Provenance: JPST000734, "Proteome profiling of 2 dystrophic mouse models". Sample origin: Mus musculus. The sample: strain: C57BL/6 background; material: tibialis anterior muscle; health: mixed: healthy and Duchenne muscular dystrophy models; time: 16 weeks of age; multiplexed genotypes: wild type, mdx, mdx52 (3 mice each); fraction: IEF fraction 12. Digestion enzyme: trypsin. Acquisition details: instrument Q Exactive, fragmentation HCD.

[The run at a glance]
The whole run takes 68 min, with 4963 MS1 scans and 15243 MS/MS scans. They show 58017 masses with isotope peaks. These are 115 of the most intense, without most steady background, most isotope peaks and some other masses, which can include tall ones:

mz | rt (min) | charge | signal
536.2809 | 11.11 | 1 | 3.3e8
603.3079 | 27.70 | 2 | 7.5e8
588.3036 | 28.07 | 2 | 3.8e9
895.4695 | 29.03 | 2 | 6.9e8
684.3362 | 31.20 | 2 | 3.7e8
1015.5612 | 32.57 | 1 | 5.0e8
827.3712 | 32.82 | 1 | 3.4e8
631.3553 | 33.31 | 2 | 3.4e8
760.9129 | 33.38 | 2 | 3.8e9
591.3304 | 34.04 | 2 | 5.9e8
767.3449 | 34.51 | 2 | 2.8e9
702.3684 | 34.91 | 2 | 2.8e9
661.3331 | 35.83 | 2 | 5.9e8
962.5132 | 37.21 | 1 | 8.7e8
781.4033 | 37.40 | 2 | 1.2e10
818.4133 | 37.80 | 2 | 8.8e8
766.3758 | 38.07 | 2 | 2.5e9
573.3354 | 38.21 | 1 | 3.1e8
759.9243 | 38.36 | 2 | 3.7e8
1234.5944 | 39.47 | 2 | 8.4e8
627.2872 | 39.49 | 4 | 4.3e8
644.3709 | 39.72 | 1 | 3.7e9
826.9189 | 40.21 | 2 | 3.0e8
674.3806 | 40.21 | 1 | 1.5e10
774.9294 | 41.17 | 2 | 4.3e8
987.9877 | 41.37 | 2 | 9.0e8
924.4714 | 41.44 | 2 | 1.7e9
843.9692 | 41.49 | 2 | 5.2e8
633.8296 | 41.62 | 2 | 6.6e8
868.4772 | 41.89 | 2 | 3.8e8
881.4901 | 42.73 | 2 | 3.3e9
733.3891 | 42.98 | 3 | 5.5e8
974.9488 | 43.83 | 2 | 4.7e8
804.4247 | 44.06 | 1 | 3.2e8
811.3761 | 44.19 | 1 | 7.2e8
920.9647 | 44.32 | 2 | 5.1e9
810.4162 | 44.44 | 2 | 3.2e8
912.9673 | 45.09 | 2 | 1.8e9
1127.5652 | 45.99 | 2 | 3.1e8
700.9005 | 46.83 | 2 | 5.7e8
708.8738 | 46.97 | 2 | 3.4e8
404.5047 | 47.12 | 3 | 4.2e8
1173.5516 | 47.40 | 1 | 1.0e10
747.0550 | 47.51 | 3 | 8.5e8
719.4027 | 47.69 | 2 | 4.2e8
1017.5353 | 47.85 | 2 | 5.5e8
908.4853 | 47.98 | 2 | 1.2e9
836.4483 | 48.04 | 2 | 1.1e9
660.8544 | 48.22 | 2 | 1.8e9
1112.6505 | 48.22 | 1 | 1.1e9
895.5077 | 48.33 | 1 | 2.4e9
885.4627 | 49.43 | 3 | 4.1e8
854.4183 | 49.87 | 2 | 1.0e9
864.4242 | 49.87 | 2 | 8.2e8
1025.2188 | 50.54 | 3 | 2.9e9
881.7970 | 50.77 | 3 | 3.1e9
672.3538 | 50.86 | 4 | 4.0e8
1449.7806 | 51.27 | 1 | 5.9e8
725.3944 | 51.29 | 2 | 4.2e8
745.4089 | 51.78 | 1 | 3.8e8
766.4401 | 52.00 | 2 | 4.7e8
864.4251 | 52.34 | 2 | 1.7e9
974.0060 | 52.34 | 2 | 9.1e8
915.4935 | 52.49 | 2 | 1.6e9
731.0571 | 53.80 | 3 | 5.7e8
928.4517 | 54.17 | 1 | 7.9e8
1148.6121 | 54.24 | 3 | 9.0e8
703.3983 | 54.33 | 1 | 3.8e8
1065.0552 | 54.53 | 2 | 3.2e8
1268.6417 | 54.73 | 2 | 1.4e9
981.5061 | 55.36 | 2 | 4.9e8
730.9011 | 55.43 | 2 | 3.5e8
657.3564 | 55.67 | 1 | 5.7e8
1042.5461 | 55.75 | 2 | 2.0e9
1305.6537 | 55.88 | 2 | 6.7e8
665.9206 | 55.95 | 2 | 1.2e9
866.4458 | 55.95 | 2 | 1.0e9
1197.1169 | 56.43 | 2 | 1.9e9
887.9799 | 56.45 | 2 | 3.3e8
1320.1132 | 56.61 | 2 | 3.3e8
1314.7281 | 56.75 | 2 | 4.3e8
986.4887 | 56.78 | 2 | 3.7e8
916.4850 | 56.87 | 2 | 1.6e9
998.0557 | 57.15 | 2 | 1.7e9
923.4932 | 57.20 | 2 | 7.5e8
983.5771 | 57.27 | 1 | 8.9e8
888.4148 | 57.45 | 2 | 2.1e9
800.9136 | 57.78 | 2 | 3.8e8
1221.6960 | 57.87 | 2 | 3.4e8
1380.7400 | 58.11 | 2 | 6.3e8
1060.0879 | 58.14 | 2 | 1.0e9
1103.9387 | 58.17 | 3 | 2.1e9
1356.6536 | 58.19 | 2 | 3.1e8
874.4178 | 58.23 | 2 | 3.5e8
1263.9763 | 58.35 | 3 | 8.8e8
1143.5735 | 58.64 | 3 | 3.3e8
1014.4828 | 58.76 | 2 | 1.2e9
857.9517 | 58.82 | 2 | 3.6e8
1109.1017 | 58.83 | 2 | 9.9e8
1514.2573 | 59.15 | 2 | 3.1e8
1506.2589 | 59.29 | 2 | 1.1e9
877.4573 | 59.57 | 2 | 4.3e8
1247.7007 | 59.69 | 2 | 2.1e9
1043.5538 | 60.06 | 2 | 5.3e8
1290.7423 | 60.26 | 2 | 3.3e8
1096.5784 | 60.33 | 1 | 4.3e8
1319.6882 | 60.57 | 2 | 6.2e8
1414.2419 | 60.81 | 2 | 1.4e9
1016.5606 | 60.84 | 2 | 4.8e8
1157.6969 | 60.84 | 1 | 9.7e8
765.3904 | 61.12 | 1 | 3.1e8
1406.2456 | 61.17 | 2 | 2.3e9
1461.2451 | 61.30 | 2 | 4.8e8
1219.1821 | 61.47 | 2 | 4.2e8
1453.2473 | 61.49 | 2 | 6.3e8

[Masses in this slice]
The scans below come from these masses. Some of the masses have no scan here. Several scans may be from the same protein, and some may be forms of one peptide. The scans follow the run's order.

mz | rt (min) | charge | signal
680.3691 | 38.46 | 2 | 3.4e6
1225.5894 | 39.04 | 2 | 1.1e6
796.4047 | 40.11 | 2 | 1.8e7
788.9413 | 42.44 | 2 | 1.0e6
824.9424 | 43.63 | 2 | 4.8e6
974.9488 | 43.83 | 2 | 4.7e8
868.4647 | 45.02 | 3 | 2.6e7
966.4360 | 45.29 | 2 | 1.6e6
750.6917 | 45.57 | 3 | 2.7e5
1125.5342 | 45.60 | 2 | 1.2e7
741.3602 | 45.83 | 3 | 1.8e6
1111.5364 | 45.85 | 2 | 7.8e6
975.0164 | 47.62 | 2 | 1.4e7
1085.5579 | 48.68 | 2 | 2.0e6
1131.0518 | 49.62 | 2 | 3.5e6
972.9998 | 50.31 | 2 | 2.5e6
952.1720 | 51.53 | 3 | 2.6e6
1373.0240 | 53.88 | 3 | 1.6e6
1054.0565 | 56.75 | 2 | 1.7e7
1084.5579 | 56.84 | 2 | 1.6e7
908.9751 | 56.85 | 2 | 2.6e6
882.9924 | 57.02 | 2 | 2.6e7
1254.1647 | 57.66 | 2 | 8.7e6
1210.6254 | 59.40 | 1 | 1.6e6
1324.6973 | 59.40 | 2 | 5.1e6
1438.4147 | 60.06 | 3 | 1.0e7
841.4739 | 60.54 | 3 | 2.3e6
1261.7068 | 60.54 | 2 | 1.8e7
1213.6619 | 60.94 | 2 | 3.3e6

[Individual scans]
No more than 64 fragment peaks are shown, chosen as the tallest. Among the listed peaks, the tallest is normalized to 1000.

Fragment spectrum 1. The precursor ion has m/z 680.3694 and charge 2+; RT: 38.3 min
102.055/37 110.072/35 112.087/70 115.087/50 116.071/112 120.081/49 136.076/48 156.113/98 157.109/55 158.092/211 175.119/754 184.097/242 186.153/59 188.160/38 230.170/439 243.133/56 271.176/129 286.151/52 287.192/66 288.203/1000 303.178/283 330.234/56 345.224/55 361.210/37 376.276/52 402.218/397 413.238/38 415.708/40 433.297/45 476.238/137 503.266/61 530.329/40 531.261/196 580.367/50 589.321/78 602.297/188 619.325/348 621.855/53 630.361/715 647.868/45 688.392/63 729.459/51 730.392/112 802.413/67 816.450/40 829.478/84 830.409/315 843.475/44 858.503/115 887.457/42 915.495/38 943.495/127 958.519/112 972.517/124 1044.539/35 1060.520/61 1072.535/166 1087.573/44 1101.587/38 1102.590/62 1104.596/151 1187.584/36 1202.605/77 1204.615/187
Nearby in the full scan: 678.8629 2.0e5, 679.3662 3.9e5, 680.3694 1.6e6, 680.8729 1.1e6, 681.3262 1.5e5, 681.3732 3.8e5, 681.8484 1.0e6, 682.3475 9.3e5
What each peak is:
* 175.12 = y1 +R
* 288.20 = y2 +I
* 530.33 = y4 +LE
* 829.48 = y6 +AK[+100.0160]
* 958.52 = y7 +E
* 287.19 = b1 +[+229.1629]-G
* 402.22 = b2 +D
* 531.26 = b3 +E
* 602.30 = b4 +A
* 830.41 = b5 +K[+100.0160]
* 415.71 = b5^2
* 943.50 = b6 +L
* 1072.54 = b7 +E
* 157.11 = y1-H2O
* 158.09 = y1-NH3
* 271.18 = y2-NH3
* 503.27 = a3
* 802.41 = a5
* 915.50 = a6
* 1044.54 = a7
* 243.13 = int. LE
* 413.24 = int. AK[+100.0160]L
* 102.06 = immonium E
* 112.09 = immonium R-NH3
* 230.17 = intact tag
Putative peptide: [+229.1629]-GDEAK[+100.0160]LEIR (highly likely)

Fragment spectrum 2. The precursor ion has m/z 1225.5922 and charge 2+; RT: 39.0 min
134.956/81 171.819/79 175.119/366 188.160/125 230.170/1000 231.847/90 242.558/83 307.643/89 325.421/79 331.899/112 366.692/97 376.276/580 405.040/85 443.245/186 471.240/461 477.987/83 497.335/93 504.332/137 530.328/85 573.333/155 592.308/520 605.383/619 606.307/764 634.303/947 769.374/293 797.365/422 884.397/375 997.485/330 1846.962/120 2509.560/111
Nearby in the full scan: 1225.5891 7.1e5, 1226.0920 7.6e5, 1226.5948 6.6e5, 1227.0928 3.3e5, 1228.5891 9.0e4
What each peak is:
* 376.28 = y1 +K[+229.1629]
* 504.33 = y2 +Q
* 605.38 = y3 +T
* 471.24 = b3 +[+229.1629]-D[-18.0106]SG
* 634.30 = b4 +Y
* 797.37 = b5 +Y
* 884.40 = b6 +S
* 997.49 = b7 +L
* 443.25 = a3
* 606.31 = a4
* 769.37 = a5
* 230.17 = intact tag
Putative peptide: [+229.1629]-D[-18.0106]SGYYSLTAENSSGSDTQK[+229.1629] (less likely); [+229.1629]-DS[-18.0106]GYYSLTAENSSGSDTQK[+229.1629] (less likely)
The peaks do not settle the modification site.

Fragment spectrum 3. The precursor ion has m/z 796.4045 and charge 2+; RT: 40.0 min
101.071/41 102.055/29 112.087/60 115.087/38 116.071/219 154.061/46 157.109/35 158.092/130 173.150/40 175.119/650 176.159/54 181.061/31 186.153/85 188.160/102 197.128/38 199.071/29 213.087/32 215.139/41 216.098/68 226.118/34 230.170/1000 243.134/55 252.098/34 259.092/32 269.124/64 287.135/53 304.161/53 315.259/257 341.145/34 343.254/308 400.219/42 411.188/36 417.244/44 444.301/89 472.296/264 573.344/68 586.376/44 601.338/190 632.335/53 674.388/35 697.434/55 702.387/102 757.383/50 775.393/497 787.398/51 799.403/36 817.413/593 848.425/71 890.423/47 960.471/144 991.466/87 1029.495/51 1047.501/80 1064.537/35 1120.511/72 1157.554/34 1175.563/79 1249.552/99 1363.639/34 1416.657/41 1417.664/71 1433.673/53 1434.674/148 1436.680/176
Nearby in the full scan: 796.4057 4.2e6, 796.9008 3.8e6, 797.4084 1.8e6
What each peak is:
* 175.12 = y1 +R
* 304.16 = y2 +E
* 417.24 = y3 +L
* 632.34 = y5 +SQ
* 775.39 = y6 +E[+14.0157]
* 890.42 = y7 +D
* 991.47 = y8 +T
* 1120.51 = y9 +E
* 1249.55 = y10 +E
* 343.25 = b1 +[+229.1629]-L
* 472.30 = b2 +E
* 601.34 = b3 +E
* 702.39 = b4 +T
* 817.41 = b5 +D
* 960.47 = b6 +E[+14.0157]
* 1047.50 = b7 +S
* 1175.56 = b8 +Q
* 157.11 = y1-H2O
* 158.09 = y1-NH3
* 287.14 = y2-NH3
* 400.22 = y3-NH3
* 757.38 = y6-H2O
* 799.40 = b5-H2O
* 1029.50 = b7-H2O
* 1157.55 = b8-H2O
* 315.26 = a1
* 444.30 = a2
* 573.34 = a3
* 674.39 = a4
* 787.40 = precursor-H2O^2
* 215.14 = int. LE-CO
* 216.10 = int. SQ
* 243.13 = int. LE
* 259.09 = int. EE
* 101.07 = immonium Q
* 102.06 = immonium E
* 112.09 = immonium R-NH3
* 230.17 = intact tag
Putative peptide: [+229.1629]-LEETDE[+14.0157]SQLER (highly likely)

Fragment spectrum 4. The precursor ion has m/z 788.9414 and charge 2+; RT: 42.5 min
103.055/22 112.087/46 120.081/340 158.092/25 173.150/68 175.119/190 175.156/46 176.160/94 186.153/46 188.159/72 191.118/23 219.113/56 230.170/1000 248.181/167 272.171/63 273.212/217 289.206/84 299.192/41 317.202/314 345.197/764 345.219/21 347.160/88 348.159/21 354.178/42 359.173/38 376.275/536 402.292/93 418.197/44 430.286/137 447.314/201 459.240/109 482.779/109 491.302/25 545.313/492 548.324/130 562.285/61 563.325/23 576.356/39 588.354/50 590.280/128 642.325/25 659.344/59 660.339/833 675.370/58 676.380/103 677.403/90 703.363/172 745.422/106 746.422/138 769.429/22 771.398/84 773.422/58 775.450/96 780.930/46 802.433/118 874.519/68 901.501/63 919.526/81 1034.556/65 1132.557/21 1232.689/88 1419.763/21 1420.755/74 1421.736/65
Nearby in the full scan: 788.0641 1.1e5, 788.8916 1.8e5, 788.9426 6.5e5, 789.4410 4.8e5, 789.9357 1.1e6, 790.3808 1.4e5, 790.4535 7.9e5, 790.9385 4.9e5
What each peak is:
* 376.28 = y1 +K[+229.1629]
* 491.30 = y2 +D
* 548.32 = y3 +G
* 676.38 = y4 +Q
* 775.45 = y5 +V
* 874.52 = y6 +V
* 1232.69 = y9 +NMI
* 345.20 = b1 +[+229.1629]-N[+0.9840]
* 459.24 = b2 +N
* 590.28 = b3 +M
* 703.36 = b4 +I
* 802.43 = b5 +V
* 901.50 = b6 +V
* 317.20 = a1
* 562.29 = a3
* 675.37 = a4
* 359.17 = int. NMI
* 230.17 = intact tag
Putative peptide: [+229.1629]-N[+0.9840]NMIVVQGDK[+229.1629] (almost certain)

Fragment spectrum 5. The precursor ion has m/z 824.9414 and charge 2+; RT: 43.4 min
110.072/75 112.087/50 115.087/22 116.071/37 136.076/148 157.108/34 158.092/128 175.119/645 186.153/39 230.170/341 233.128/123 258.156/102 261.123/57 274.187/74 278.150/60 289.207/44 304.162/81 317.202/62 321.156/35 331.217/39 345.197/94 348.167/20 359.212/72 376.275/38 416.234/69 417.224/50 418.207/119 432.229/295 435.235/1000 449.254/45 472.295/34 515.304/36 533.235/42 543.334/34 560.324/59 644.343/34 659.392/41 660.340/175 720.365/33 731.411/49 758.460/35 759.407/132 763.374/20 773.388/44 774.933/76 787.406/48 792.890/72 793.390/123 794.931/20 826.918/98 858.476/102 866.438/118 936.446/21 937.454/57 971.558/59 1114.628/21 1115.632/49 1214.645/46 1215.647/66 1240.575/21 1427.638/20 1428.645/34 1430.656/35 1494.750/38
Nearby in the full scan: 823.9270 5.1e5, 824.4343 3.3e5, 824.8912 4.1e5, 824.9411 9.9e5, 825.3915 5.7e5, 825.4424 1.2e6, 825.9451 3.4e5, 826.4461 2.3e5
What each peak is:
* 175.12 = y1 +R
* 435.24 = y3 +PY
* 317.20 = b1 +[+229.1629]-S
* 432.23 = b2 +D
* 660.34 = b3 +K[+100.0160]
* 759.41 = b4 +V
* 858.48 = b5 +V
* 971.56 = b6 +I
* 1214.65 = b8 +QD
* 157.11 = y1-H2O
* 158.09 = y1-NH3
* 321.16 = y2-NH3
* 417.22 = y3-H2O
* 418.21 = y3-NH3
* 533.24 = y4-NH3
* 773.39 = y6-H2O
* 289.21 = a1
* 731.41 = a4
* 233.13 = int. PY-CO
* 261.12 = int. PY
* 112.09 = immonium R-NH3
* 136.08 = immonium Y
* 230.17 = intact tag
* 1215.65 = b8 13C
Putative peptide: [+229.1629]-SDK[+100.0160]VVIQDPYR (highly likely)

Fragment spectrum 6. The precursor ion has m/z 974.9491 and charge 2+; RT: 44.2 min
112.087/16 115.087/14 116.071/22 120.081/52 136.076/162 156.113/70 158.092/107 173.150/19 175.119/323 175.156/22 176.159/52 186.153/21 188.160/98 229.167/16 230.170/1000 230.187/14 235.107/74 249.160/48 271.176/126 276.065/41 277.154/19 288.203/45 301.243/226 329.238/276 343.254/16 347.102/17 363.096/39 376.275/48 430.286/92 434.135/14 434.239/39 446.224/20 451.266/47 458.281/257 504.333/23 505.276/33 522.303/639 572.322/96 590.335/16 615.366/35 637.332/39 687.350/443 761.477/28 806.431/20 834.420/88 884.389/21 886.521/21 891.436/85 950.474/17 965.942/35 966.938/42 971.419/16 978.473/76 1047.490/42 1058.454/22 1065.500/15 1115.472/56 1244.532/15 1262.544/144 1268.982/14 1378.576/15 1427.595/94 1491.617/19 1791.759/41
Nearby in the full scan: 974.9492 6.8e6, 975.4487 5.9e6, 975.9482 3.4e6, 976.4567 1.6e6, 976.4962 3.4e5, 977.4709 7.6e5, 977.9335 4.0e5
What each peak is:
* 175.12 = y1 +R
* 288.20 = y2 +L
* 451.27 = y3 +Y
* 522.30 = y4 +A
* 637.33 = y5 +D
* 884.39 = y7 +SC[+57.0215]
* 971.42 = y8 +S
* 1058.45 = y9 +S
* 1115.47 = y10 +G
* 1262.54 = y11 +F
* 1491.62 = y13 +ND
* 329.24 = b1 +[+229.1629]-V
* 458.28 = b2 +E
* 572.32 = b3 +N
* 687.35 = b4 +D
* 834.42 = b5 +F
* 891.44 = b6 +G
* 978.47 = b7 +S
* 1065.50 = b8 +S
* 1427.60 = b11 +SC[+57.0215]D
* 158.09 = y1-NH3
* 271.18 = y2-NH3
* 434.24 = y3-NH3
* 505.28 = y4-NH3
* 1244.53 = y11-H2O
* 1047.49 = b8-H2O
* 301.24 = a1
* 430.29 = a2
* 950.47 = a7
* 965.94 = precursor-H2O^2
* 235.11 = int. AY
* 249.16 = int. YL-CO
* 276.07 = int. C[+57.0215]D
* 277.15 = int. YL
* 347.10 = int. C[+57.0215]DA
* 363.10 = int. SC[+57.0215]D
* 434.14 = int. SC[+57.0215]DA
* 112.09 = immonium R-NH3
* 120.08 = immonium F
* 136.08 = immonium Y
* 230.17 = intact tag
Putative peptide: [+229.1629]-VENDFGSSSC[+57.0215]DAYLR (almost certain)

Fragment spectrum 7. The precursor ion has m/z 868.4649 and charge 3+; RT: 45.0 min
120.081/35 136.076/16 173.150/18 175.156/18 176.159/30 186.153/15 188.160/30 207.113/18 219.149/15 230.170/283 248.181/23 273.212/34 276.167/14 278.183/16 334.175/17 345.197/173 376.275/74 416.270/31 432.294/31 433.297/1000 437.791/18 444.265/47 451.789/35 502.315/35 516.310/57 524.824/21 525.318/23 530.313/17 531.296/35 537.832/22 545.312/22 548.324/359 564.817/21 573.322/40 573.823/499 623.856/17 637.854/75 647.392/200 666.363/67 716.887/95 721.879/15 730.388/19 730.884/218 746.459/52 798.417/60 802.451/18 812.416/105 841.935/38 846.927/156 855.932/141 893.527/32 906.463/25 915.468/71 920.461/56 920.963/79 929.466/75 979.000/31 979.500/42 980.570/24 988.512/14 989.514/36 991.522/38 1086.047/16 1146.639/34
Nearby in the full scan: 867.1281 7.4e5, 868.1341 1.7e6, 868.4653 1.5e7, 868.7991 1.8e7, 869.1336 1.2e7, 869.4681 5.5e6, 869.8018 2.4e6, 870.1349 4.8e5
What each peak is:
* 376.28 = y1 +K[+229.1629]
* 433.30 = y2 +G
* 548.32 = y3 +D
* 647.39 = y4 +V
* 746.46 = y5 +V
* 893.53 = y6 +F
* 345.20 = b1 +[+229.1629]-D
* 444.27 = b2 +V
* 545.31 = b3 +T
* 451.79 = b4^2 +K[+229.1629]
* 516.31 = b5^2 +E
* 1146.64 = b6 +D
* 573.82 = b6^2
* 637.85 = b7^2 +Q
* 666.36 = b8^2 +G
* 730.88 = b9^2 +E
* 812.42 = b10^2 +Y
* 855.93 = b11^2 +S
* 929.47 = b12^2 +F
* 979.00 = b13^2 +V
* 1086.05 = b15^2 +VD
* 530.31 = y3-H2O
* 531.30 = y3-NH3
* 564.82 = b6-H2O^2
* 721.88 = b9-H2O^2
* 846.93 = b11-H2O^2
* 920.46 = b12-H2O^2
* 416.27 = a2
* 334.18 = int. SFV
* 730.39 = int. K[+229.1629]EDQ
* 120.08 = immonium F
* 136.08 = immonium Y
* 230.17 = intact tag
* 920.96 = b12-H2O^2 13C
* 979.50 = b13^2 13C
Putative peptide: [+229.1629]-DVTK[+229.1629]EDQGEYSFVVDGK[+229.1629] (almost certain)

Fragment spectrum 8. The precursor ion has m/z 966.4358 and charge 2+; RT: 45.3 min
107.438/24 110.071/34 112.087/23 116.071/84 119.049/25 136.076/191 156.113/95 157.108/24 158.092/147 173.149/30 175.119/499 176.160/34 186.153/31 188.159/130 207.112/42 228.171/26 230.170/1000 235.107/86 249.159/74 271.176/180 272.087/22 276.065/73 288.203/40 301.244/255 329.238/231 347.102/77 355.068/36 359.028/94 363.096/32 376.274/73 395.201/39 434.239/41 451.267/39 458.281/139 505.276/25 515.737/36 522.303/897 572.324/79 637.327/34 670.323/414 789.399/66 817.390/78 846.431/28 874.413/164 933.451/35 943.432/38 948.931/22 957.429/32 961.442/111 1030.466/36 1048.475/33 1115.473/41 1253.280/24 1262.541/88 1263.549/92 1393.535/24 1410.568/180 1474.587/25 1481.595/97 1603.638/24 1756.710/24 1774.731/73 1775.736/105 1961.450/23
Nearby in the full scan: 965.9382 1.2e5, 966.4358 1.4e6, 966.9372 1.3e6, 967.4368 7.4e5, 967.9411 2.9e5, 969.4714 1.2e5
What each peak is:
* 175.12 = y1 +R
* 288.20 = y2 +L
* 451.27 = y3 +Y
* 522.30 = y4 +A
* 637.33 = y5 +D
* 1115.47 = y10
* 1262.54 = y11 +F
* 1474.59 = y13 +N[-17.0265]D
* 1603.64 = y14 +E
* 329.24 = b1 +[+229.1629]-V
* 458.28 = b2 +E
* 670.32 = b4 +N[-17.0265]D
* 817.39 = b5 +F
* 874.41 = b6 +G
* 961.44 = b7 +S
* 1048.48 = b8 +S
* 1410.57 = b11 +SC[+57.0215]D
* 1481.60 = b12 +A
* 157.11 = y1-H2O
* 158.09 = y1-NH3
* 271.18 = y2-NH3
* 434.24 = y3-NH3
* 505.28 = y4-NH3
* 943.43 = b7-H2O
* 1030.47 = b8-H2O
* 1393.54 = b11-NH3
* 301.24 = a1
* 789.40 = a5
* 933.45 = a7
* 957.43 = precursor-H2O^2
* 207.11 = int. AY-CO
* 235.11 = int. AY
* 276.07 = int. C[+57.0215]D
* 347.10 = int. C[+57.0215]DA
* 363.10 = int. SC[+57.0215]D
* 112.09 = immonium R-NH3
* 136.08 = immonium Y
* 230.17 = intact tag
* 1263.55 = y11 13C
Putative peptide: [+229.1629]-VEN[-17.0265]DFGSSSC[+57.0215]DAYLR (less likely)

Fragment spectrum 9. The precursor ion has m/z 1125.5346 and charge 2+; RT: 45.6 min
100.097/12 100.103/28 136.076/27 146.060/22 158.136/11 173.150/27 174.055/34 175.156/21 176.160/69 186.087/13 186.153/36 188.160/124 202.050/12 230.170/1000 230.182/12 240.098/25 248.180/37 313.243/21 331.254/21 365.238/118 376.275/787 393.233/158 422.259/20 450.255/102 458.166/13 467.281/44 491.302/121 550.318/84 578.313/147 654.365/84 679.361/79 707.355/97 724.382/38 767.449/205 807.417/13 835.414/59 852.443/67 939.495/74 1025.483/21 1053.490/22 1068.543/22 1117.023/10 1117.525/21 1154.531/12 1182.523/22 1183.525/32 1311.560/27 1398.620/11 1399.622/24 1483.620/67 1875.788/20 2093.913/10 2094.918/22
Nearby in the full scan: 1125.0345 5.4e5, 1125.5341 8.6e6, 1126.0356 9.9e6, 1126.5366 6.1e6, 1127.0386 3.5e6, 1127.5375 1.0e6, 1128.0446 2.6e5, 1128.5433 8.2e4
What each peak is:
* 376.28 = y1 +K[+229.1629]
* 491.30 = y2 +D
* 654.37 = y3 +Y
* 767.45 = y4 +L
* 939.50 = y6 +GD
* 1068.54 = y7 +E
* 393.23 = b1 +[+229.1629]-Y
* 450.26 = b2 +G
* 578.31 = b3 +Q
* 707.36 = b4 +E
* 835.41 = b5 +Q
* 1053.49 = b6 +W[+31.9898]
* 1182.52 = b7 +E
* 1311.56 = b8 +E
* 1483.62 = b10 +GD
* 1398.62 = y9-NH3
* 365.24 = a1
* 422.26 = a2
* 550.32 = a3
* 679.36 = a4
* 807.42 = a5
* 1025.48 = a6
* 1154.53 = a7
* 1117.02 = precursor-NH3^2
* 186.09 = int. GQ
* 136.08 = immonium Y
* 230.17 = intact tag
* 1117.53 = precursor-NH3^2 13C
* 1183.53 = b7 13C
Putative peptide: [+229.1629]-YGQEQW[+31.9898]EEGDLYDK[+229.1629] (highly likely)

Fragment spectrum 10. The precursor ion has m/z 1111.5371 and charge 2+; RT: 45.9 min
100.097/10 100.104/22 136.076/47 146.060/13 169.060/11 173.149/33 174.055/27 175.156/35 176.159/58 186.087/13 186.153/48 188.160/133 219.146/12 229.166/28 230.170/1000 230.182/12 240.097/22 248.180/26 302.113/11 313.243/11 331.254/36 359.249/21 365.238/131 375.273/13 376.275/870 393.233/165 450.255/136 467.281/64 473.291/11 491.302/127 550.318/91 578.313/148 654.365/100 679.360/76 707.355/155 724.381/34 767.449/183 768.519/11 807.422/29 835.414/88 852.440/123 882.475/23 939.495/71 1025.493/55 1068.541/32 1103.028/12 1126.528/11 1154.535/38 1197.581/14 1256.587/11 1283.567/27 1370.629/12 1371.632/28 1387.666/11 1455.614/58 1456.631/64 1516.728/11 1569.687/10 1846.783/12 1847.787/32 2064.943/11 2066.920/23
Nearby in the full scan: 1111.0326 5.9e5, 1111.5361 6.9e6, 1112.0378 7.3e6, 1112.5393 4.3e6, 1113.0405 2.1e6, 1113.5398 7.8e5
Relative to scan 9, the neutral mass is about 27.99 Da lighter. Shared peaks include scan 9's b4, b5, y1, y2, y3, y4, y6 and y7. Moved by the same mass: that scan's b6 to 1025.49, b7 to 1154.54, b8 to 1283.57, b10 to 1455.61.
What each peak is:
* 376.28 = y1 +K[+229.1629]
* 491.30 = y2 +D
* 654.37 = y3 +Y
* 767.45 = y4 +L
* 882.48 = y5 +D
* 939.50 = y6 +G
* 1068.54 = y7 +E
* 1197.58 = y8 +E
* 1387.67 = y9 +W[+3.9949]
* 393.23 = b1 +[+229.1629]-Y
* 450.26 = b2 +G
* 578.31 = b3 +Q
* 707.36 = b4 +E
* 835.41 = b5 +Q
* 1025.49 = b6 +W[+3.9949]
* 1154.54 = b7 +E
* 1283.57 = b8 +E
* 1455.61 = b10 +GD
* 1846.78 = b13 +LYD
* 359.25 = y1-NH3
* 473.29 = y2-H2O
* 1370.63 = y9-NH3
* 365.24 = a1
* 550.32 = a3
* 679.36 = a4
* 807.42 = a5
* 1126.53 = a7
* 1103.03 = precursor-NH3^2
* 186.09 = int. GQ
* 136.08 = immonium Y
* 230.17 = intact tag
Putative peptide: [+229.1629]-YGQEQW[+3.9949]EEGDLYDK[+229.1629] (highly likely)

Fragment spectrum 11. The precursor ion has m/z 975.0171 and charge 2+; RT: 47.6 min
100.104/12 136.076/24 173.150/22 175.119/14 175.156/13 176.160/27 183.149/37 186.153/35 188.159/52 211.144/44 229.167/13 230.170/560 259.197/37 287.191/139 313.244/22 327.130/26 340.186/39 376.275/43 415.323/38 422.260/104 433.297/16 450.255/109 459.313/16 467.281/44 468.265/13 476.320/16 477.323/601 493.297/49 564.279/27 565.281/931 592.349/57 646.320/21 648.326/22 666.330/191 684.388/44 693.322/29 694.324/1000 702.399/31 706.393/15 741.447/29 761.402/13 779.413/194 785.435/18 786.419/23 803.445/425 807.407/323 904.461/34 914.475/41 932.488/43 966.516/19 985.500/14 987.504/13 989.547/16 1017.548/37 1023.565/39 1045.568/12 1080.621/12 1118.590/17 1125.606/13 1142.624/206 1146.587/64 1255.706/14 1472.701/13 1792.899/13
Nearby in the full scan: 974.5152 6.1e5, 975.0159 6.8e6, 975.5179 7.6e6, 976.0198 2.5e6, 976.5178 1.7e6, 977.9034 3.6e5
What each peak is:
* 477.32 = y2 +K[+229.1629]T
* 592.35 = y3 +D
* 706.39 = y4 +N
* 803.45 = y5 +P
* 932.49 = y6 +E
* 1045.57 = y7 +L
* 1142.62 = y8 +P
* 1255.71 = y9 +I
* 287.19 = b1 +[+229.1629]-G
* 450.26 = b2 +Y
* 565.28 = b3 +D
* 694.32 = b4 +E
* 807.41 = b5 +I
* 904.46 = b6 +P
* 1017.55 = b7 +L
* 1146.59 = b8 +E
* 1472.70 = b11 +PND
* 459.31 = y2-H2O
* 785.44 = y5-H2O
* 786.42 = y5-NH3
* 914.48 = y6-H2O
* 1125.61 = y8-NH3
* 259.20 = a1
* 422.26 = a2
* 666.33 = a4
* 779.41 = a5
* 989.55 = a7
* 1118.59 = a8
* 183.15 = int. IP-CO
* 211.14 = int. IP
* 327.13 = int. PND
* 340.19 = int. EIP
* 684.39 = int. PNDK[+229.1629]
* 136.08 = immonium Y
* 230.17 = intact tag
Putative peptide: [+229.1629]-GYDEIPLEPNDK[+229.1629]T (almost certain)

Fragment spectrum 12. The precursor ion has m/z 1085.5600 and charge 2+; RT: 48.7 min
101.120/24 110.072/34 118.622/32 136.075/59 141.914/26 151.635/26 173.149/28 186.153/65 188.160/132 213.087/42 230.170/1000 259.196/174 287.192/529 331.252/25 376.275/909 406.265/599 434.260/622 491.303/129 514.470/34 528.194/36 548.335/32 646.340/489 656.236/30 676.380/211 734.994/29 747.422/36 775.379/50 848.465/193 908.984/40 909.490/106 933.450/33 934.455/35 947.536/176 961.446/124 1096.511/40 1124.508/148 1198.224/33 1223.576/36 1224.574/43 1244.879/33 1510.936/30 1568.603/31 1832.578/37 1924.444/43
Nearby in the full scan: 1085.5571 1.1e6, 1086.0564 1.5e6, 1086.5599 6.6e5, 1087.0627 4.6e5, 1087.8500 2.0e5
What each peak is:
* 376.28 = y1 +K[+229.1629]
* 491.30 = y2 +D
* 676.38 = y4 +GQ
* 747.42 = y5 +A
* 848.47 = y6 +T
* 947.54 = y7 +V
* 287.19 = b1 +[+229.1629]-G
* 434.26 = b2 +F
* 646.34 = b4 +PD
* 775.38 = b5 +E
* 961.45 = b7 +GE
* 1124.51 = b8 +Y
* 1223.58 = b9 +V
* 259.20 = a1
* 406.27 = a2
* 933.45 = a7
* 1096.51 = a8
* 213.09 = int. PD
* 528.19 = int. PDEGE
* 136.08 = immonium Y
* 230.17 = intact tag
* 934.46 = a7 13C
* 1224.57 = b9 13C
Putative peptide: [+229.1629]-GFPDEGEYVVTAGQDK[+229.1629] (almost certain)

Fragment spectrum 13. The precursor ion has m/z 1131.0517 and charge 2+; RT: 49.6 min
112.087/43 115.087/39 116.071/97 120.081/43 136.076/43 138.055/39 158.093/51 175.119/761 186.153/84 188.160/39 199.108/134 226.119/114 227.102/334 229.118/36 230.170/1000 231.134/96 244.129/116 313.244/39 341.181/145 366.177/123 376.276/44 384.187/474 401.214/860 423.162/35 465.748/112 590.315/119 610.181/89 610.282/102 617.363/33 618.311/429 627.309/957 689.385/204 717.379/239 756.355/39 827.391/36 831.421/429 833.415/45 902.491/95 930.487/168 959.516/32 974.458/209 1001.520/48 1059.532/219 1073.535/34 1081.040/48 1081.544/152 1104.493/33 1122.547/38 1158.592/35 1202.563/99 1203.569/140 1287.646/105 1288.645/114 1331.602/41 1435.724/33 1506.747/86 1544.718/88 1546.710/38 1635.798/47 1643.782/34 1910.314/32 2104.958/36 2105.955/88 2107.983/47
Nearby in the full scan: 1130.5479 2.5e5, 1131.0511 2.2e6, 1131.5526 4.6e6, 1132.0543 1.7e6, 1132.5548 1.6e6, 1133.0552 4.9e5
What each peak is:
* 175.12 = y1 +R
* 401.21 = y3 +PE
* 627.31 = y5 +PE
* 756.36 = y6 +E
* 827.39 = y7 +A
* 974.46 = y8 +F
* 1202.56 = y10 +VE
* 1331.60 = y11 +E
* 1544.72 = y13 +NV
* 1643.78 = y14 +V
* 618.31 = b2 +[+229.1629]-C[+57.0215]K[+100.0160]
* 717.38 = b3 +V
* 831.42 = b4 +N
* 930.49 = b5 +V
* 1059.53 = b6 +E
* 1158.59 = b7 +V
* 1287.65 = b8 +E
* 158.09 = y1-NH3
* 384.19 = y3-NH3
* 610.28 = y5-NH3
* 590.32 = a2
* 689.39 = a3
* 902.49 = a5
* 1122.55 = precursor-NH3^2
* 199.11 = int. EP-CO
* 227.10 = int. EP
* 229.12 = int. VE
* 112.09 = immonium R-NH3
* 120.08 = immonium F
* 230.17 = intact tag
* 1203.57 = y10 13C
* 1288.65 = b8 13C
Putative peptide: [+229.1629]-C[+57.0215]K[+100.0160]VNVEVEFAEPEPER (highly likely)

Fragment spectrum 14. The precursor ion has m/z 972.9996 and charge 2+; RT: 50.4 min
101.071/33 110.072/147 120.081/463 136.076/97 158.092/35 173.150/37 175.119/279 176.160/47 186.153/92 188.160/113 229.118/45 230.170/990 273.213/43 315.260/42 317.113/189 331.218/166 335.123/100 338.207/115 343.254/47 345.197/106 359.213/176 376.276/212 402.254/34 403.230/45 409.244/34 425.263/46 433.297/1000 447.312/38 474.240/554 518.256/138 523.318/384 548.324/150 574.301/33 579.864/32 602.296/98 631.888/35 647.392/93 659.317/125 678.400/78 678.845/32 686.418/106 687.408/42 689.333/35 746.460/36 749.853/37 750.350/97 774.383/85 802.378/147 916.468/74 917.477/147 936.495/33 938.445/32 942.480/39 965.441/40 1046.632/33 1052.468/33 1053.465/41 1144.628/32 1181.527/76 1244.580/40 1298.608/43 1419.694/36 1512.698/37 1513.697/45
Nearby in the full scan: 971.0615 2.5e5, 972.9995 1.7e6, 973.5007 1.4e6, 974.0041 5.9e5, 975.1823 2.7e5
Relative to scan 7, this peptide measures about 658.39 Da lighter. Recurring here: that scan's y1, y2, y3, y4 and y5.
What each peak is:
* 376.28 = y1 +K[+229.1629]
* 433.30 = y2 +G
* 548.32 = y3 +D
* 647.39 = y4 +V
* 746.46 = y5 +V
* 359.21 = b1 +[+229.1629]-E
* 474.24 = b2 +D
* 602.30 = b3 +Q
* 659.32 = b4 +G
* 802.38 = b5 +E[+14.0157]
* 965.44 = b6 +Y
* 1052.47 = b7 +S
* 1298.61 = b9 +FV
* 1512.70 = b11 +VD
* 1181.53 = b8-H2O
* 331.22 = a1
* 574.30 = a3
* 774.38 = a5
* 101.07 = immonium Q
* 120.08 = immonium F
* 136.08 = immonium Y
* 230.17 = intact tag
* 1053.47 = b7 13C
* 1513.70 = b11 13C
Putative peptide: [+229.1629]-EDQGE[+14.0157]YSFVVDGK[+229.1629] (highly likely)

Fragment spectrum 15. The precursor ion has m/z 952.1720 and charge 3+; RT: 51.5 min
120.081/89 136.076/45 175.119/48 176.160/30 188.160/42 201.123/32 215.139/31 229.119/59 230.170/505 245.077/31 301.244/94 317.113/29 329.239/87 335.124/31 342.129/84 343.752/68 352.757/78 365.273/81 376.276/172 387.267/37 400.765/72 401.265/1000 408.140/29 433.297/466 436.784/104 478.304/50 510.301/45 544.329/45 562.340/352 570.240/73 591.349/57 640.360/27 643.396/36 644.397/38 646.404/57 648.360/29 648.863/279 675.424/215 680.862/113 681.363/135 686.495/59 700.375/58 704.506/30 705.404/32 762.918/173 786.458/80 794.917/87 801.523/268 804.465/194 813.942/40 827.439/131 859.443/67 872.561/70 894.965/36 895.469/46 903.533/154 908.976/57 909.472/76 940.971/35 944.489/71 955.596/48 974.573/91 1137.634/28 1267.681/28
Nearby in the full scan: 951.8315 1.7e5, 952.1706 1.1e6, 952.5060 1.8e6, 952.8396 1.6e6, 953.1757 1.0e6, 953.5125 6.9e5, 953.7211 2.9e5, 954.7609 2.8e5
What each peak is:
* 376.28 = y1 +K[+229.1629]
* 433.30 = y2 +G
* 562.34 = y3 +E
* 675.42 = y4 +I
* 804.47 = y5 +E
* 903.53 = y6 +V
* 974.57 = y7 +A
* 1137.63 = y8 +Y
* 329.24 = b1 +[+229.1629]-V
* 686.50 = b2 +K[+229.1629]
* 343.75 = b2^2
* 801.52 = b3 +N[+0.9840]
* 401.27 = b3^2
* 872.56 = b4 +A
* 436.78 = b4^2
* 510.30 = b5^2 +M[+15.9949]
* 680.86 = b8^2 +PED
* 794.92 = b10^2 +ID
* 859.44 = b11^2 +E
* 940.97 = b12^2 +Y
* 544.33 = y3-H2O
* 786.46 = y5-H2O
* 955.60 = b5-CH4SO
* 301.24 = a1
* 201.12 = int. DI-CO
* 229.12 = int. DI
* 245.08 = int. ED
* 342.13 = int. PED
* 408.14 = int. DEY
* 570.24 = int. PEDID
* 136.08 = immonium Y
* 230.17 = intact tag
* 681.36 = b8^2 13C
Putative peptide: [+229.1629]-VK[+229.1629]N[+0.9840]AM[+15.9949]PEDIDEYAVEIEGK[+229.1629] (almost certain)

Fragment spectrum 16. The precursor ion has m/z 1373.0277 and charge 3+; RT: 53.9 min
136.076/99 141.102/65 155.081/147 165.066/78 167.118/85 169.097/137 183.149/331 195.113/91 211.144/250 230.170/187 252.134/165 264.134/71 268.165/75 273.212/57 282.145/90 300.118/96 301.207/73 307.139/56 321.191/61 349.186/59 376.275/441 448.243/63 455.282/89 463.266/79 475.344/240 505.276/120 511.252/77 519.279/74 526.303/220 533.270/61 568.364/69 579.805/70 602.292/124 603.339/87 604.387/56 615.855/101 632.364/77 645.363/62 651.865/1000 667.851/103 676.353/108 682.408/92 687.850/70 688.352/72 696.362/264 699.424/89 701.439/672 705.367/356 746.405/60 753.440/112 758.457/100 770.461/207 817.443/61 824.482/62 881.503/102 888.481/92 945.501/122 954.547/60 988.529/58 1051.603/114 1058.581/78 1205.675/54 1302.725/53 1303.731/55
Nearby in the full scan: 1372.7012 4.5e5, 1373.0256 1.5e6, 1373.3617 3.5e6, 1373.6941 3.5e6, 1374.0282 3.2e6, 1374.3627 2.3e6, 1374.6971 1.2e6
What each peak is:
* 376.28 = y1 +K[+229.1629]
* 475.34 = y2 +V
* 604.39 = y3 +E
* 701.44 = y4 +P
* 705.37 = y11^2
* 301.21 = b1 +[+229.1629]-A
* 448.24 = b2 +M[+15.9949]
* 519.28 = b3 +A
* 632.36 = b4 +I
* 746.41 = b5 +N
* 817.44 = b6 +A
* 888.48 = b7 +A
* 945.50 = b8 +G
* 1058.58 = b9 +I
* 696.36 = y11-H2O^2
* 455.28 = b3-CH4SO
* 568.36 = b4-CH4SO
* 682.41 = b5-CH4SO
* 753.44 = b6-CH4SO
* 824.48 = b7-CH4SO
* 881.50 = b8-CH4SO
* 1051.60 = b10-CH4SO
* 273.21 = a1
* 252.13 = int. GPP
* 264.13 = int. PPS-H2O
* 268.17 = int. IGP
* 282.15 = int. PPS
* 300.12 = int. PSD
* 511.25 = int. PAVAGD
* 136.08 = immonium Y
* 230.17 = intact tag
Putative peptide: [+229.1629]-AM[+15.9949]AINAAGIGPPSEPSDPAVAGDPIYPP[+15.9949]GPPSC[+57.0215]PEVK[+229.1629] (less likely); [+229.1629]-AM[+15.9949]AINAAGIGPPSEPSDPAVAGDPIYPPGP[+15.9949]PSC[+57.0215]PEVK[+229.1629] (less likely); [+229.1629]-AM[+15.9949]AINAAGIGPPSEPSDPAVAGDPIYPPGPP[+15.9949]SC[+57.0215]PEVK[+229.1629] (less likely)
The peaks do not settle the modification site.

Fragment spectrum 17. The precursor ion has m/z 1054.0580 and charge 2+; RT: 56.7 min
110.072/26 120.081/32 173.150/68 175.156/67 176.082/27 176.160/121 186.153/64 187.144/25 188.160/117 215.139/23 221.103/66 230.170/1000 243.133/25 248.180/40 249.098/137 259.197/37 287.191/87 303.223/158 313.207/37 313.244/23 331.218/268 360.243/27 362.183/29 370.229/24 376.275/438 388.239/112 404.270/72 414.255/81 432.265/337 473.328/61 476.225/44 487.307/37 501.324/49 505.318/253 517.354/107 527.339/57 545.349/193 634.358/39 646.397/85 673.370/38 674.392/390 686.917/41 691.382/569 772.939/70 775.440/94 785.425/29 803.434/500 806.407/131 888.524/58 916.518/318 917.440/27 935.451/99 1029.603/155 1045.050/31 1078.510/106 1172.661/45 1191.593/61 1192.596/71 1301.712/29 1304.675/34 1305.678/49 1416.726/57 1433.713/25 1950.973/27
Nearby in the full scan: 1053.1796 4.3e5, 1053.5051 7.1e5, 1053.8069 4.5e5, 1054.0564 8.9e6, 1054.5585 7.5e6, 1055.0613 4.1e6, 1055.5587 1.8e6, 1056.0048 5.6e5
What each peak is:
* 376.28 = y1 +K[+229.1629]
* 505.32 = y2 +E
* 634.36 = y3 +E
* 691.38 = y4 +G
* 806.41 = y5 +D
* 935.45 = y6 +E
* 1078.51 = y7 +E[+14.0157]
* 1191.59 = y8 +L
* 1304.68 = y9 +L
* 1433.71 = y10 +E
* 331.22 = b1 +[+229.1629]-T
* 432.27 = b2 +T
* 545.35 = b3 +L
* 674.39 = b4 +E
* 803.43 = b5 +E
* 916.52 = b6 +L
* 1029.60 = b7 +L
* 1172.66 = b8 +E[+14.0157]
* 1301.71 = b9 +E
* 1416.73 = b10 +D
* 487.31 = y2-H2O
* 673.37 = y4-H2O
* 917.44 = y6-H2O
* 414.26 = b2-H2O
* 527.34 = b3-H2O
* 785.43 = b5-H2O
* 303.22 = a1
* 404.27 = a2
* 517.35 = a3
* 646.40 = a4
* 775.44 = a5
* 888.52 = a6
* 1045.05 = precursor-H2O^2
* 187.14 = int. TL-CO
* 215.14 = int. TL
* 243.13 = int. LE
* 230.17 = intact tag
* 1192.60 = y8 13C
* 1305.68 = y9 13C
Putative peptide: [+229.1629]-TTLEELLE[+14.0157]EDGEEK[+229.1629] (highly likely)

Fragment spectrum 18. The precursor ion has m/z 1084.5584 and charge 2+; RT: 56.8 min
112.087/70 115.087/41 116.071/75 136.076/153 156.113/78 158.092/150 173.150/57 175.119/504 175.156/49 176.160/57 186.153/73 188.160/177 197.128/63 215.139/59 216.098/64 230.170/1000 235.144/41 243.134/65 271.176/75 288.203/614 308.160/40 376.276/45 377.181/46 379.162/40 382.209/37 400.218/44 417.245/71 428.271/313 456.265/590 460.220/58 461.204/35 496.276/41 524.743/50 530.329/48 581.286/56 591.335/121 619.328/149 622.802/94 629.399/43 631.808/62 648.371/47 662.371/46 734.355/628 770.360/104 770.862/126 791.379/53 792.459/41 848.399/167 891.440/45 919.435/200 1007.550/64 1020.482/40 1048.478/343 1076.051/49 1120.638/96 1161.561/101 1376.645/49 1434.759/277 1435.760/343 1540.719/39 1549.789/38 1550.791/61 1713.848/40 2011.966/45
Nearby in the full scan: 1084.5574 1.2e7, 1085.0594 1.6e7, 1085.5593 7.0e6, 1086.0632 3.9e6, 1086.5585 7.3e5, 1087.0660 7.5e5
What each peak is:
* 175.12 = y1 +R
* 288.20 = y2 +L
* 417.25 = y3 +E
* 530.33 = y4 +I
* 629.40 = y5 +V
* 792.46 = y6 +Y
* 1007.55 = y8 +TN
* 1120.64 = y9 +I
* 1434.76 = y13
* 1549.79 = y14 +D
* 456.27 = b2 +[+229.1629]-PE
* 619.33 = b3 +Y
* 734.36 = b4 +D
* 791.38 = b5 +G
* 848.40 = b6 +G
* 919.44 = b7 +A
* 1048.48 = b8 +E
* 1161.56 = b9 +I
* 1376.65 = b11 +TN
* 158.09 = y1-NH3
* 271.18 = y2-NH3
* 400.22 = y3-NH3
* 428.27 = a2
* 591.34 = a3
* 891.44 = a7
* 1020.48 = a8
* 1076.05 = precursor-NH3^2
* 197.13 = int. IT-H2O
* 215.14 = int. IT
* 216.10 = int. TN
* 243.13 = int. EI
* 377.18 = int. NYV
* 379.16 = int. TNY
* 112.09 = immonium R-NH3
* 136.08 = immonium Y
* 230.17 = intact tag
* 1435.76 = y13 13C
* 1550.79 = y14 13C
Putative peptide: [+229.1629]-PEYDGGAEITNYVIELR (almost certain)

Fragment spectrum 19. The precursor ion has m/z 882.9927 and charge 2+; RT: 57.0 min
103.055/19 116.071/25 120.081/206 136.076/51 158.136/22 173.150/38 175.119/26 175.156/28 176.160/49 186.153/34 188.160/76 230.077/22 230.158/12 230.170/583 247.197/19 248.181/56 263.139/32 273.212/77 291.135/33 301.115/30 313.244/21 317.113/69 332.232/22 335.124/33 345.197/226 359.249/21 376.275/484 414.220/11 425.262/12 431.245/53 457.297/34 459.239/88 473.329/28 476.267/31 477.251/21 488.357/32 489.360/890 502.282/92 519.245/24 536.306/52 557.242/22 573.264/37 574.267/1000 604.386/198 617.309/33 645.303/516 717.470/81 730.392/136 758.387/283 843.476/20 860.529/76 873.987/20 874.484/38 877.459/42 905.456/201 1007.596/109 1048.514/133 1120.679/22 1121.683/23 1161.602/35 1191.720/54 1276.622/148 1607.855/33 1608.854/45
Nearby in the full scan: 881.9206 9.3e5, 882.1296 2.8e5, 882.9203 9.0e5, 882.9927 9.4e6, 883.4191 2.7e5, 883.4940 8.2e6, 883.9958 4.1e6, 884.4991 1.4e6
What each peak is:
* 376.28 = y1 +K[+229.1629]
* 489.36 = y2 +I
* 604.39 = y3 +D
* 717.47 = y4 +I
* 860.53 = y5 +E[+14.0157]
* 1007.60 = y6 +F
* 1120.68 = y7 +I
* 1191.72 = y8 +A
* 345.20 = b1 +[+229.1629]-D
* 459.24 = b2 +N
* 574.27 = b3 +D
* 645.30 = b4 +A
* 758.39 = b5 +I
* 905.46 = b6 +F
* 1048.51 = b7 +E[+14.0157]
* 1161.60 = b8 +I
* 1276.62 = b9 +D
* 359.25 = y1-NH3
* 557.24 = b3-NH3
* 431.25 = a2
* 617.31 = a4
* 730.39 = a5
* 877.46 = a6
* 873.99 = precursor-H2O^2
* 874.48 = precursor-NH3^2
* 230.08 = int. ND
* 263.14 = int. FE[+14.0157]-CO
* 291.14 = int. FE[+14.0157]
* 301.12 = int. NDA
* 519.25 = int. FE[+14.0157]ID
* 120.08 = immonium F
* 230.17 = intact tag
* 1121.68 = y7 13C
Putative peptide: [+229.1629]-DNDAIFE[+14.0157]IDIK[+229.1629] (highly likely)

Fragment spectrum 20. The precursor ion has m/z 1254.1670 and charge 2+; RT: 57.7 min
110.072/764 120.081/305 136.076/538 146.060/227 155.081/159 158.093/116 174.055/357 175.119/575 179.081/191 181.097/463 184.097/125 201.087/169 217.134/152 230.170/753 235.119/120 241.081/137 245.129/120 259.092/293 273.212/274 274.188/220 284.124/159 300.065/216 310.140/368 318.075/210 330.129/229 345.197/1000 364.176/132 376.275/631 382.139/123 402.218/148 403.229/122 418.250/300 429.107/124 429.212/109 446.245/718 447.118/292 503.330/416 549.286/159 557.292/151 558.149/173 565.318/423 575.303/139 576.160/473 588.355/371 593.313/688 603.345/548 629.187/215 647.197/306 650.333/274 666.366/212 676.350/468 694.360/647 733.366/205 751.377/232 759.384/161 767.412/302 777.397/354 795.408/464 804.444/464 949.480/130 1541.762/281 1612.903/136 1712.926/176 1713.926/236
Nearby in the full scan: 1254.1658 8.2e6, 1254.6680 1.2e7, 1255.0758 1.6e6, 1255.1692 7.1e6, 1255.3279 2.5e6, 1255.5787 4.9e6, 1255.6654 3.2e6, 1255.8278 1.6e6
What each peak is:
* 175.12 = y1 +R
* 403.23 = y2 +K[+100.0160]
* 603.35 = y4 +VT
* 1712.93 = y15
* 345.20 = b1 +[+229.1629]-D
* 446.25 = b2 +T
* 593.31 = b3 +F
* 694.36 = b4 +T
* 795.41 = b5 +T
* 949.48 = b7 +PG
* 158.09 = y1-NH3
* 575.30 = b3-H2O
* 676.35 = b4-H2O
* 777.40 = b5-H2O
* 418.25 = a2
* 565.32 = a3
* 666.37 = a4
* 767.41 = a5
* 429.21 = int. PPYA
* 120.08 = immonium F
* 136.08 = immonium Y
* 230.17 = intact tag
* 1713.93 = y15 13C
Putative peptide: [+229.1629]-DTFTTPGPPYALTVVDVTK[+100.0160]R (about even)

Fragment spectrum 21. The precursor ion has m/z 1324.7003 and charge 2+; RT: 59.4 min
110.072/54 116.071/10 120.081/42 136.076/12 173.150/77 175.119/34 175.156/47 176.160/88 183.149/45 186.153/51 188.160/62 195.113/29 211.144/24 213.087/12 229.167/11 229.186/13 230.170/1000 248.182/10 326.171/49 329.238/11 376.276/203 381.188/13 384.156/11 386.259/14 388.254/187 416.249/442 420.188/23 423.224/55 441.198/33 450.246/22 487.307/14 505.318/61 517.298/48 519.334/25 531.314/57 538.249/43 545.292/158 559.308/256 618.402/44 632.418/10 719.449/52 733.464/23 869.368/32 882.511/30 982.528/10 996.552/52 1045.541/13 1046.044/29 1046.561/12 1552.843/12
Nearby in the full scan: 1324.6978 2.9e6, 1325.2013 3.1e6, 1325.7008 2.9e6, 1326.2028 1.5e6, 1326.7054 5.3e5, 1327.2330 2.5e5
What each peak is:
* 376.28 = y1 +K[+229.1629]
* 505.32 = y2 +E
* 618.40 = y3 +L
* 719.45 = y4 +T
* 882.51 = y5 +Y
* 996.55 = y6 +N
* 1552.84 = y12
* 1045.54 = y17^2
* 416.25 = b1 +[+229.1629]-W
* 559.31 = b2 +E[+14.0157]
* 487.31 = y2-H2O
* 388.25 = a1
* 531.31 = a2
* 326.17 = int. PLD
* 423.22 = int. PPLD
* 441.20 = int. PLDD
* 538.25 = int. PPLDD
* 136.08 = immonium Y
* 230.17 = intact tag
* 1046.04 = y17^2 13C
Putative peptide: [+229.1629]-WE[+14.0157]PPLDDGGSEIINYTLEK[+229.1629] (more likely than not)

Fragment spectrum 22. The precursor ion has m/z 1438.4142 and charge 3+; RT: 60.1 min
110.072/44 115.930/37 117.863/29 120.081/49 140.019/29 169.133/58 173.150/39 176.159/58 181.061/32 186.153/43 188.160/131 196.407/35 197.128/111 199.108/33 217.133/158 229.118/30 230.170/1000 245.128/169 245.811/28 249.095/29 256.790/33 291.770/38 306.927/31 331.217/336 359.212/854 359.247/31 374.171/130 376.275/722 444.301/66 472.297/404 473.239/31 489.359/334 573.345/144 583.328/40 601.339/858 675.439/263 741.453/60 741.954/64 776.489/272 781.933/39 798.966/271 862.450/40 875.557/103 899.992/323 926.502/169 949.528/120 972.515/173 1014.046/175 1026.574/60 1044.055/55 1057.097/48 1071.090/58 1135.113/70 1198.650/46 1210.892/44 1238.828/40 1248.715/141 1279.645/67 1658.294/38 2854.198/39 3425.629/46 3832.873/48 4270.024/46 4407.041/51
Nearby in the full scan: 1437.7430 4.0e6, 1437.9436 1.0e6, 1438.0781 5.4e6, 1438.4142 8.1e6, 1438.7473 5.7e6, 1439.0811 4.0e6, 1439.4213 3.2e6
What each peak is:
* 376.28 = y1 +K[+229.1629]
* 489.36 = y2 +L
* 675.44 = y3 +W
* 776.49 = y4 +T
* 875.56 = y5 +V
* 1248.72 = y8 +PFE
* 359.21 = b1 +[+229.1629]-E
* 472.30 = b2 +L
* 601.34 = b3 +E
* 926.50 = b6 +PVE
* 741.45 = b9^2 +VVK[+229.1629]
* 798.97 = b10^2 +D
* 899.99 = b12^2 +SD
* 949.53 = b13^2 +V
* 1014.05 = b14^2 +E
* 1135.11 = b16^2 +LE
* 1279.65 = b18^2 +C[+57.0215]E
* 359.25 = y1-NH3
* 583.33 = b3-H2O
* 331.22 = a1
* 444.30 = a2
* 573.35 = a3
* 169.13 = int. PV-CO
* 197.13 = int. PV
* 199.11 = int. TP
* 217.13 = int. PF-CO
* 229.12 = int. VE
* 245.13 = int. PF
* 374.17 = int. PFE
* 473.24 = int. PFEV
* 120.08 = immonium F
* 230.17 = intact tag
* 741.95 = b9^2 13C
Putative peptide: [+229.1629]-ELEPVEVVK[+229.1629]DSDVELEC[+57.0215]EVM[+15.9949]GTTPFEVTWLK[+229.1629] selected as M+2 (almost certain)

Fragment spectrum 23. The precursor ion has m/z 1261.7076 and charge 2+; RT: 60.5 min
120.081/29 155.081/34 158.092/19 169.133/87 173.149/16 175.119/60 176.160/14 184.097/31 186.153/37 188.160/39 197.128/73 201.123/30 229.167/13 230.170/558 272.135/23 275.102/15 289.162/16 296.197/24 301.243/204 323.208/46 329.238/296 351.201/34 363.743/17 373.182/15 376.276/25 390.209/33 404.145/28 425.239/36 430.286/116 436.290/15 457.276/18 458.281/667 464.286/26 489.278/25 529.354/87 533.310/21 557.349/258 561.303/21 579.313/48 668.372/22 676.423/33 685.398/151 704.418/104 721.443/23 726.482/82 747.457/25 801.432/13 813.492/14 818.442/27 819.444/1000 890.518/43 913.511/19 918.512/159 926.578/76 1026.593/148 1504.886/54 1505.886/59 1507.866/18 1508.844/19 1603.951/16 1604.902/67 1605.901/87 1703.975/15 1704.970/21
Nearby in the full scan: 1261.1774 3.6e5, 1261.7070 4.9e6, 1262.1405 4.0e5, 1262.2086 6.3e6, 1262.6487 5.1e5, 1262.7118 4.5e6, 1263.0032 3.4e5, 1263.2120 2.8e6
What each peak is:
* 175.12 = y1 +R
* 289.16 = y2 +N
* 390.21 = y3 +T
* 489.28 = y4 +V
* 685.40 = y6 +PV
* 913.51 = y7 +K[+100.0160]
* 1026.59 = y8 +L
* 1604.90 = y14
* 1703.98 = y15 +V
* 329.24 = b1 +[+229.1629]-V
* 458.28 = b2 +E
* 557.35 = b3 +V
* 704.42 = b4 +F
* 819.44 = b5 +D
* 918.51 = b6 +V
* 158.09 = y1-NH3
* 272.14 = y2-NH3
* 373.18 = y3-NH3
* 668.37 = y6-NH3
* 801.43 = b5-H2O
* 301.24 = a1
* 430.29 = a2
* 529.35 = a3
* 676.42 = a4
* 890.52 = a6
* 155.08 = int. PG
* 169.13 = int. VP-CO
* 197.13 = int. VP
* 201.12 = int. VT
* 296.20 = int. PVV
* 351.20 = int. VPGP
* 425.24 = int. K[+100.0160]PV
* 464.29 = int. PGPVL
* 579.31 = int. PGPVLD
* 120.08 = immonium F
* 230.17 = intact tag
* 1605.90 = y14 13C
* 1704.97 = y15 13C
Putative peptide: [+229.1629]-VEVFDVPGPVLDLK[+100.0160]PVVTNR (highly likely)

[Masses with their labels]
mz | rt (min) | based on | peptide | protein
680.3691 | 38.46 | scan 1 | [+229.1629]-GDEAK[+100.0160]LEIR | Ttn
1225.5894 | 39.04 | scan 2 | [+229.1629]-D[-18.0106]SGYYSLTAENSSGSDTQK[+229.1629] (only a guess) | Ttn, if the peptide is right
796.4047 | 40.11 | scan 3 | [+229.1629]-LEETDE[+14.0157]SQLER | Ttn
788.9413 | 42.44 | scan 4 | [+229.1629]-N[+0.9840]NMIVVQGDK[+229.1629] | Ttn
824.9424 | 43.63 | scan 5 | [+229.1629]-SDK[+100.0160]VVIQDPYR | Ttn
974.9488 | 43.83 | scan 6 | [+229.1629]-VENDFGSSSC[+57.0215]DAYLR | Ttn
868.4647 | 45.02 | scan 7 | [+229.1629]-DVTK[+229.1629]EDQGEYSFVVDGK[+229.1629] | Ttn
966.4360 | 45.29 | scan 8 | [+229.1629]-VEN[-17.0265]DFGSSSC[+57.0215]DAYLR (only a guess) | Ttn, if the peptide is right
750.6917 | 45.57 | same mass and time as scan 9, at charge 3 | [+229.1629]-YGQEQW[+31.9898]EEGDLYDK[+229.1629] | Ttn
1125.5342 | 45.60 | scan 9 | [+229.1629]-YGQEQW[+31.9898]EEGDLYDK[+229.1629] | Ttn
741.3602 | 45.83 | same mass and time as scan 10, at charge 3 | [+229.1629]-YGQEQW[+3.9949]EEGDLYDK[+229.1629] | Ttn
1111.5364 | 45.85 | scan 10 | [+229.1629]-YGQEQW[+3.9949]EEGDLYDK[+229.1629] | Ttn
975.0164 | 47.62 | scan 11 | [+229.1629]-GYDEIPLEPNDK[+229.1629]T | Ttn
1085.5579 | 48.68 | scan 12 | [+229.1629]-GFPDEGEYVVTAGQDK[+229.1629] | Ttn
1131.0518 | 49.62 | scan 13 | [+229.1629]-C[+57.0215]K[+100.0160]VNVEVEFAEPEPER | Ttn
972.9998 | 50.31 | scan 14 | [+229.1629]-EDQGE[+14.0157]YSFVVDGK[+229.1629] | Ttn
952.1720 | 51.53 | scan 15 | [+229.1629]-VK[+229.1629]N[+0.9840]AM[+15.9949]PEDIDEYAVEIEGK[+229.1629] | Ttn
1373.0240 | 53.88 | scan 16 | [+229.1629]-AM[+15.9949]AINAAGIGPPSEPSDPAVAGDPIYPP[+15.9949]GPPSC[+57.0215]PEVK[+229.1629] (only a guess) | Ttn, if the peptide is right
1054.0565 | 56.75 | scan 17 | [+229.1629]-TTLEELLE[+14.0157]EDGEEK[+229.1629] | Ttn
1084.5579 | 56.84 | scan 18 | [+229.1629]-PEYDGGAEITNYVIELR | Ttn
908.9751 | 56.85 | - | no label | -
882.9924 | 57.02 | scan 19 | [+229.1629]-DNDAIFE[+14.0157]IDIK[+229.1629] | Ttn
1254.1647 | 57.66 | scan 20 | [+229.1629]-DTFTTPGPPYALTVVDVTK[+100.0160]R (only a guess) | Ttn, if the peptide is right
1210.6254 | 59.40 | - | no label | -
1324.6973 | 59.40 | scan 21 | [+229.1629]-WE[+14.0157]PPLDDGGSEIINYTLEK[+229.1629] (uncertain) | Ttn, if the peptide is right
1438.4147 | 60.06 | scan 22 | [+229.1629]-ELEPVEVVK[+229.1629]DSDVELEC[+57.0215]EVM[+15.9949]GTTPFEVTWLK[+229.1629] selected as M+2 | Ttn
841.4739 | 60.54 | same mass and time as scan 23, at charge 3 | [+229.1629]-VEVFDVPGPVLDLK[+100.0160]PVVTNR | Ttn
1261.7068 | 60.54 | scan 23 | [+229.1629]-VEVFDVPGPVLDLK[+100.0160]PVVTNR | Ttn
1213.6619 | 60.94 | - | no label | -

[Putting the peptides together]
- Scans 1, 3, 4, 5, 6, 7, 9, 10, 11, 12, 13, 14, 15, 17, 18, 19, 22 and 23: 17 peptides of Titin (Ttn, A2ASS6). These scans cover residues 1267-1280, 1449-1459, 1649-1664, 1690-1703, 2333-2349, 5848-5878, 6103-6117, 9395-9403, 9558-9568, 13130-13142, 13155-13173, 14585-14600, 14736-14745, 15003-15019, 16980-16999 and 17376-17386 of its 35213 residues. Scans 2, 8, 16, 20 and 21 may belong here too.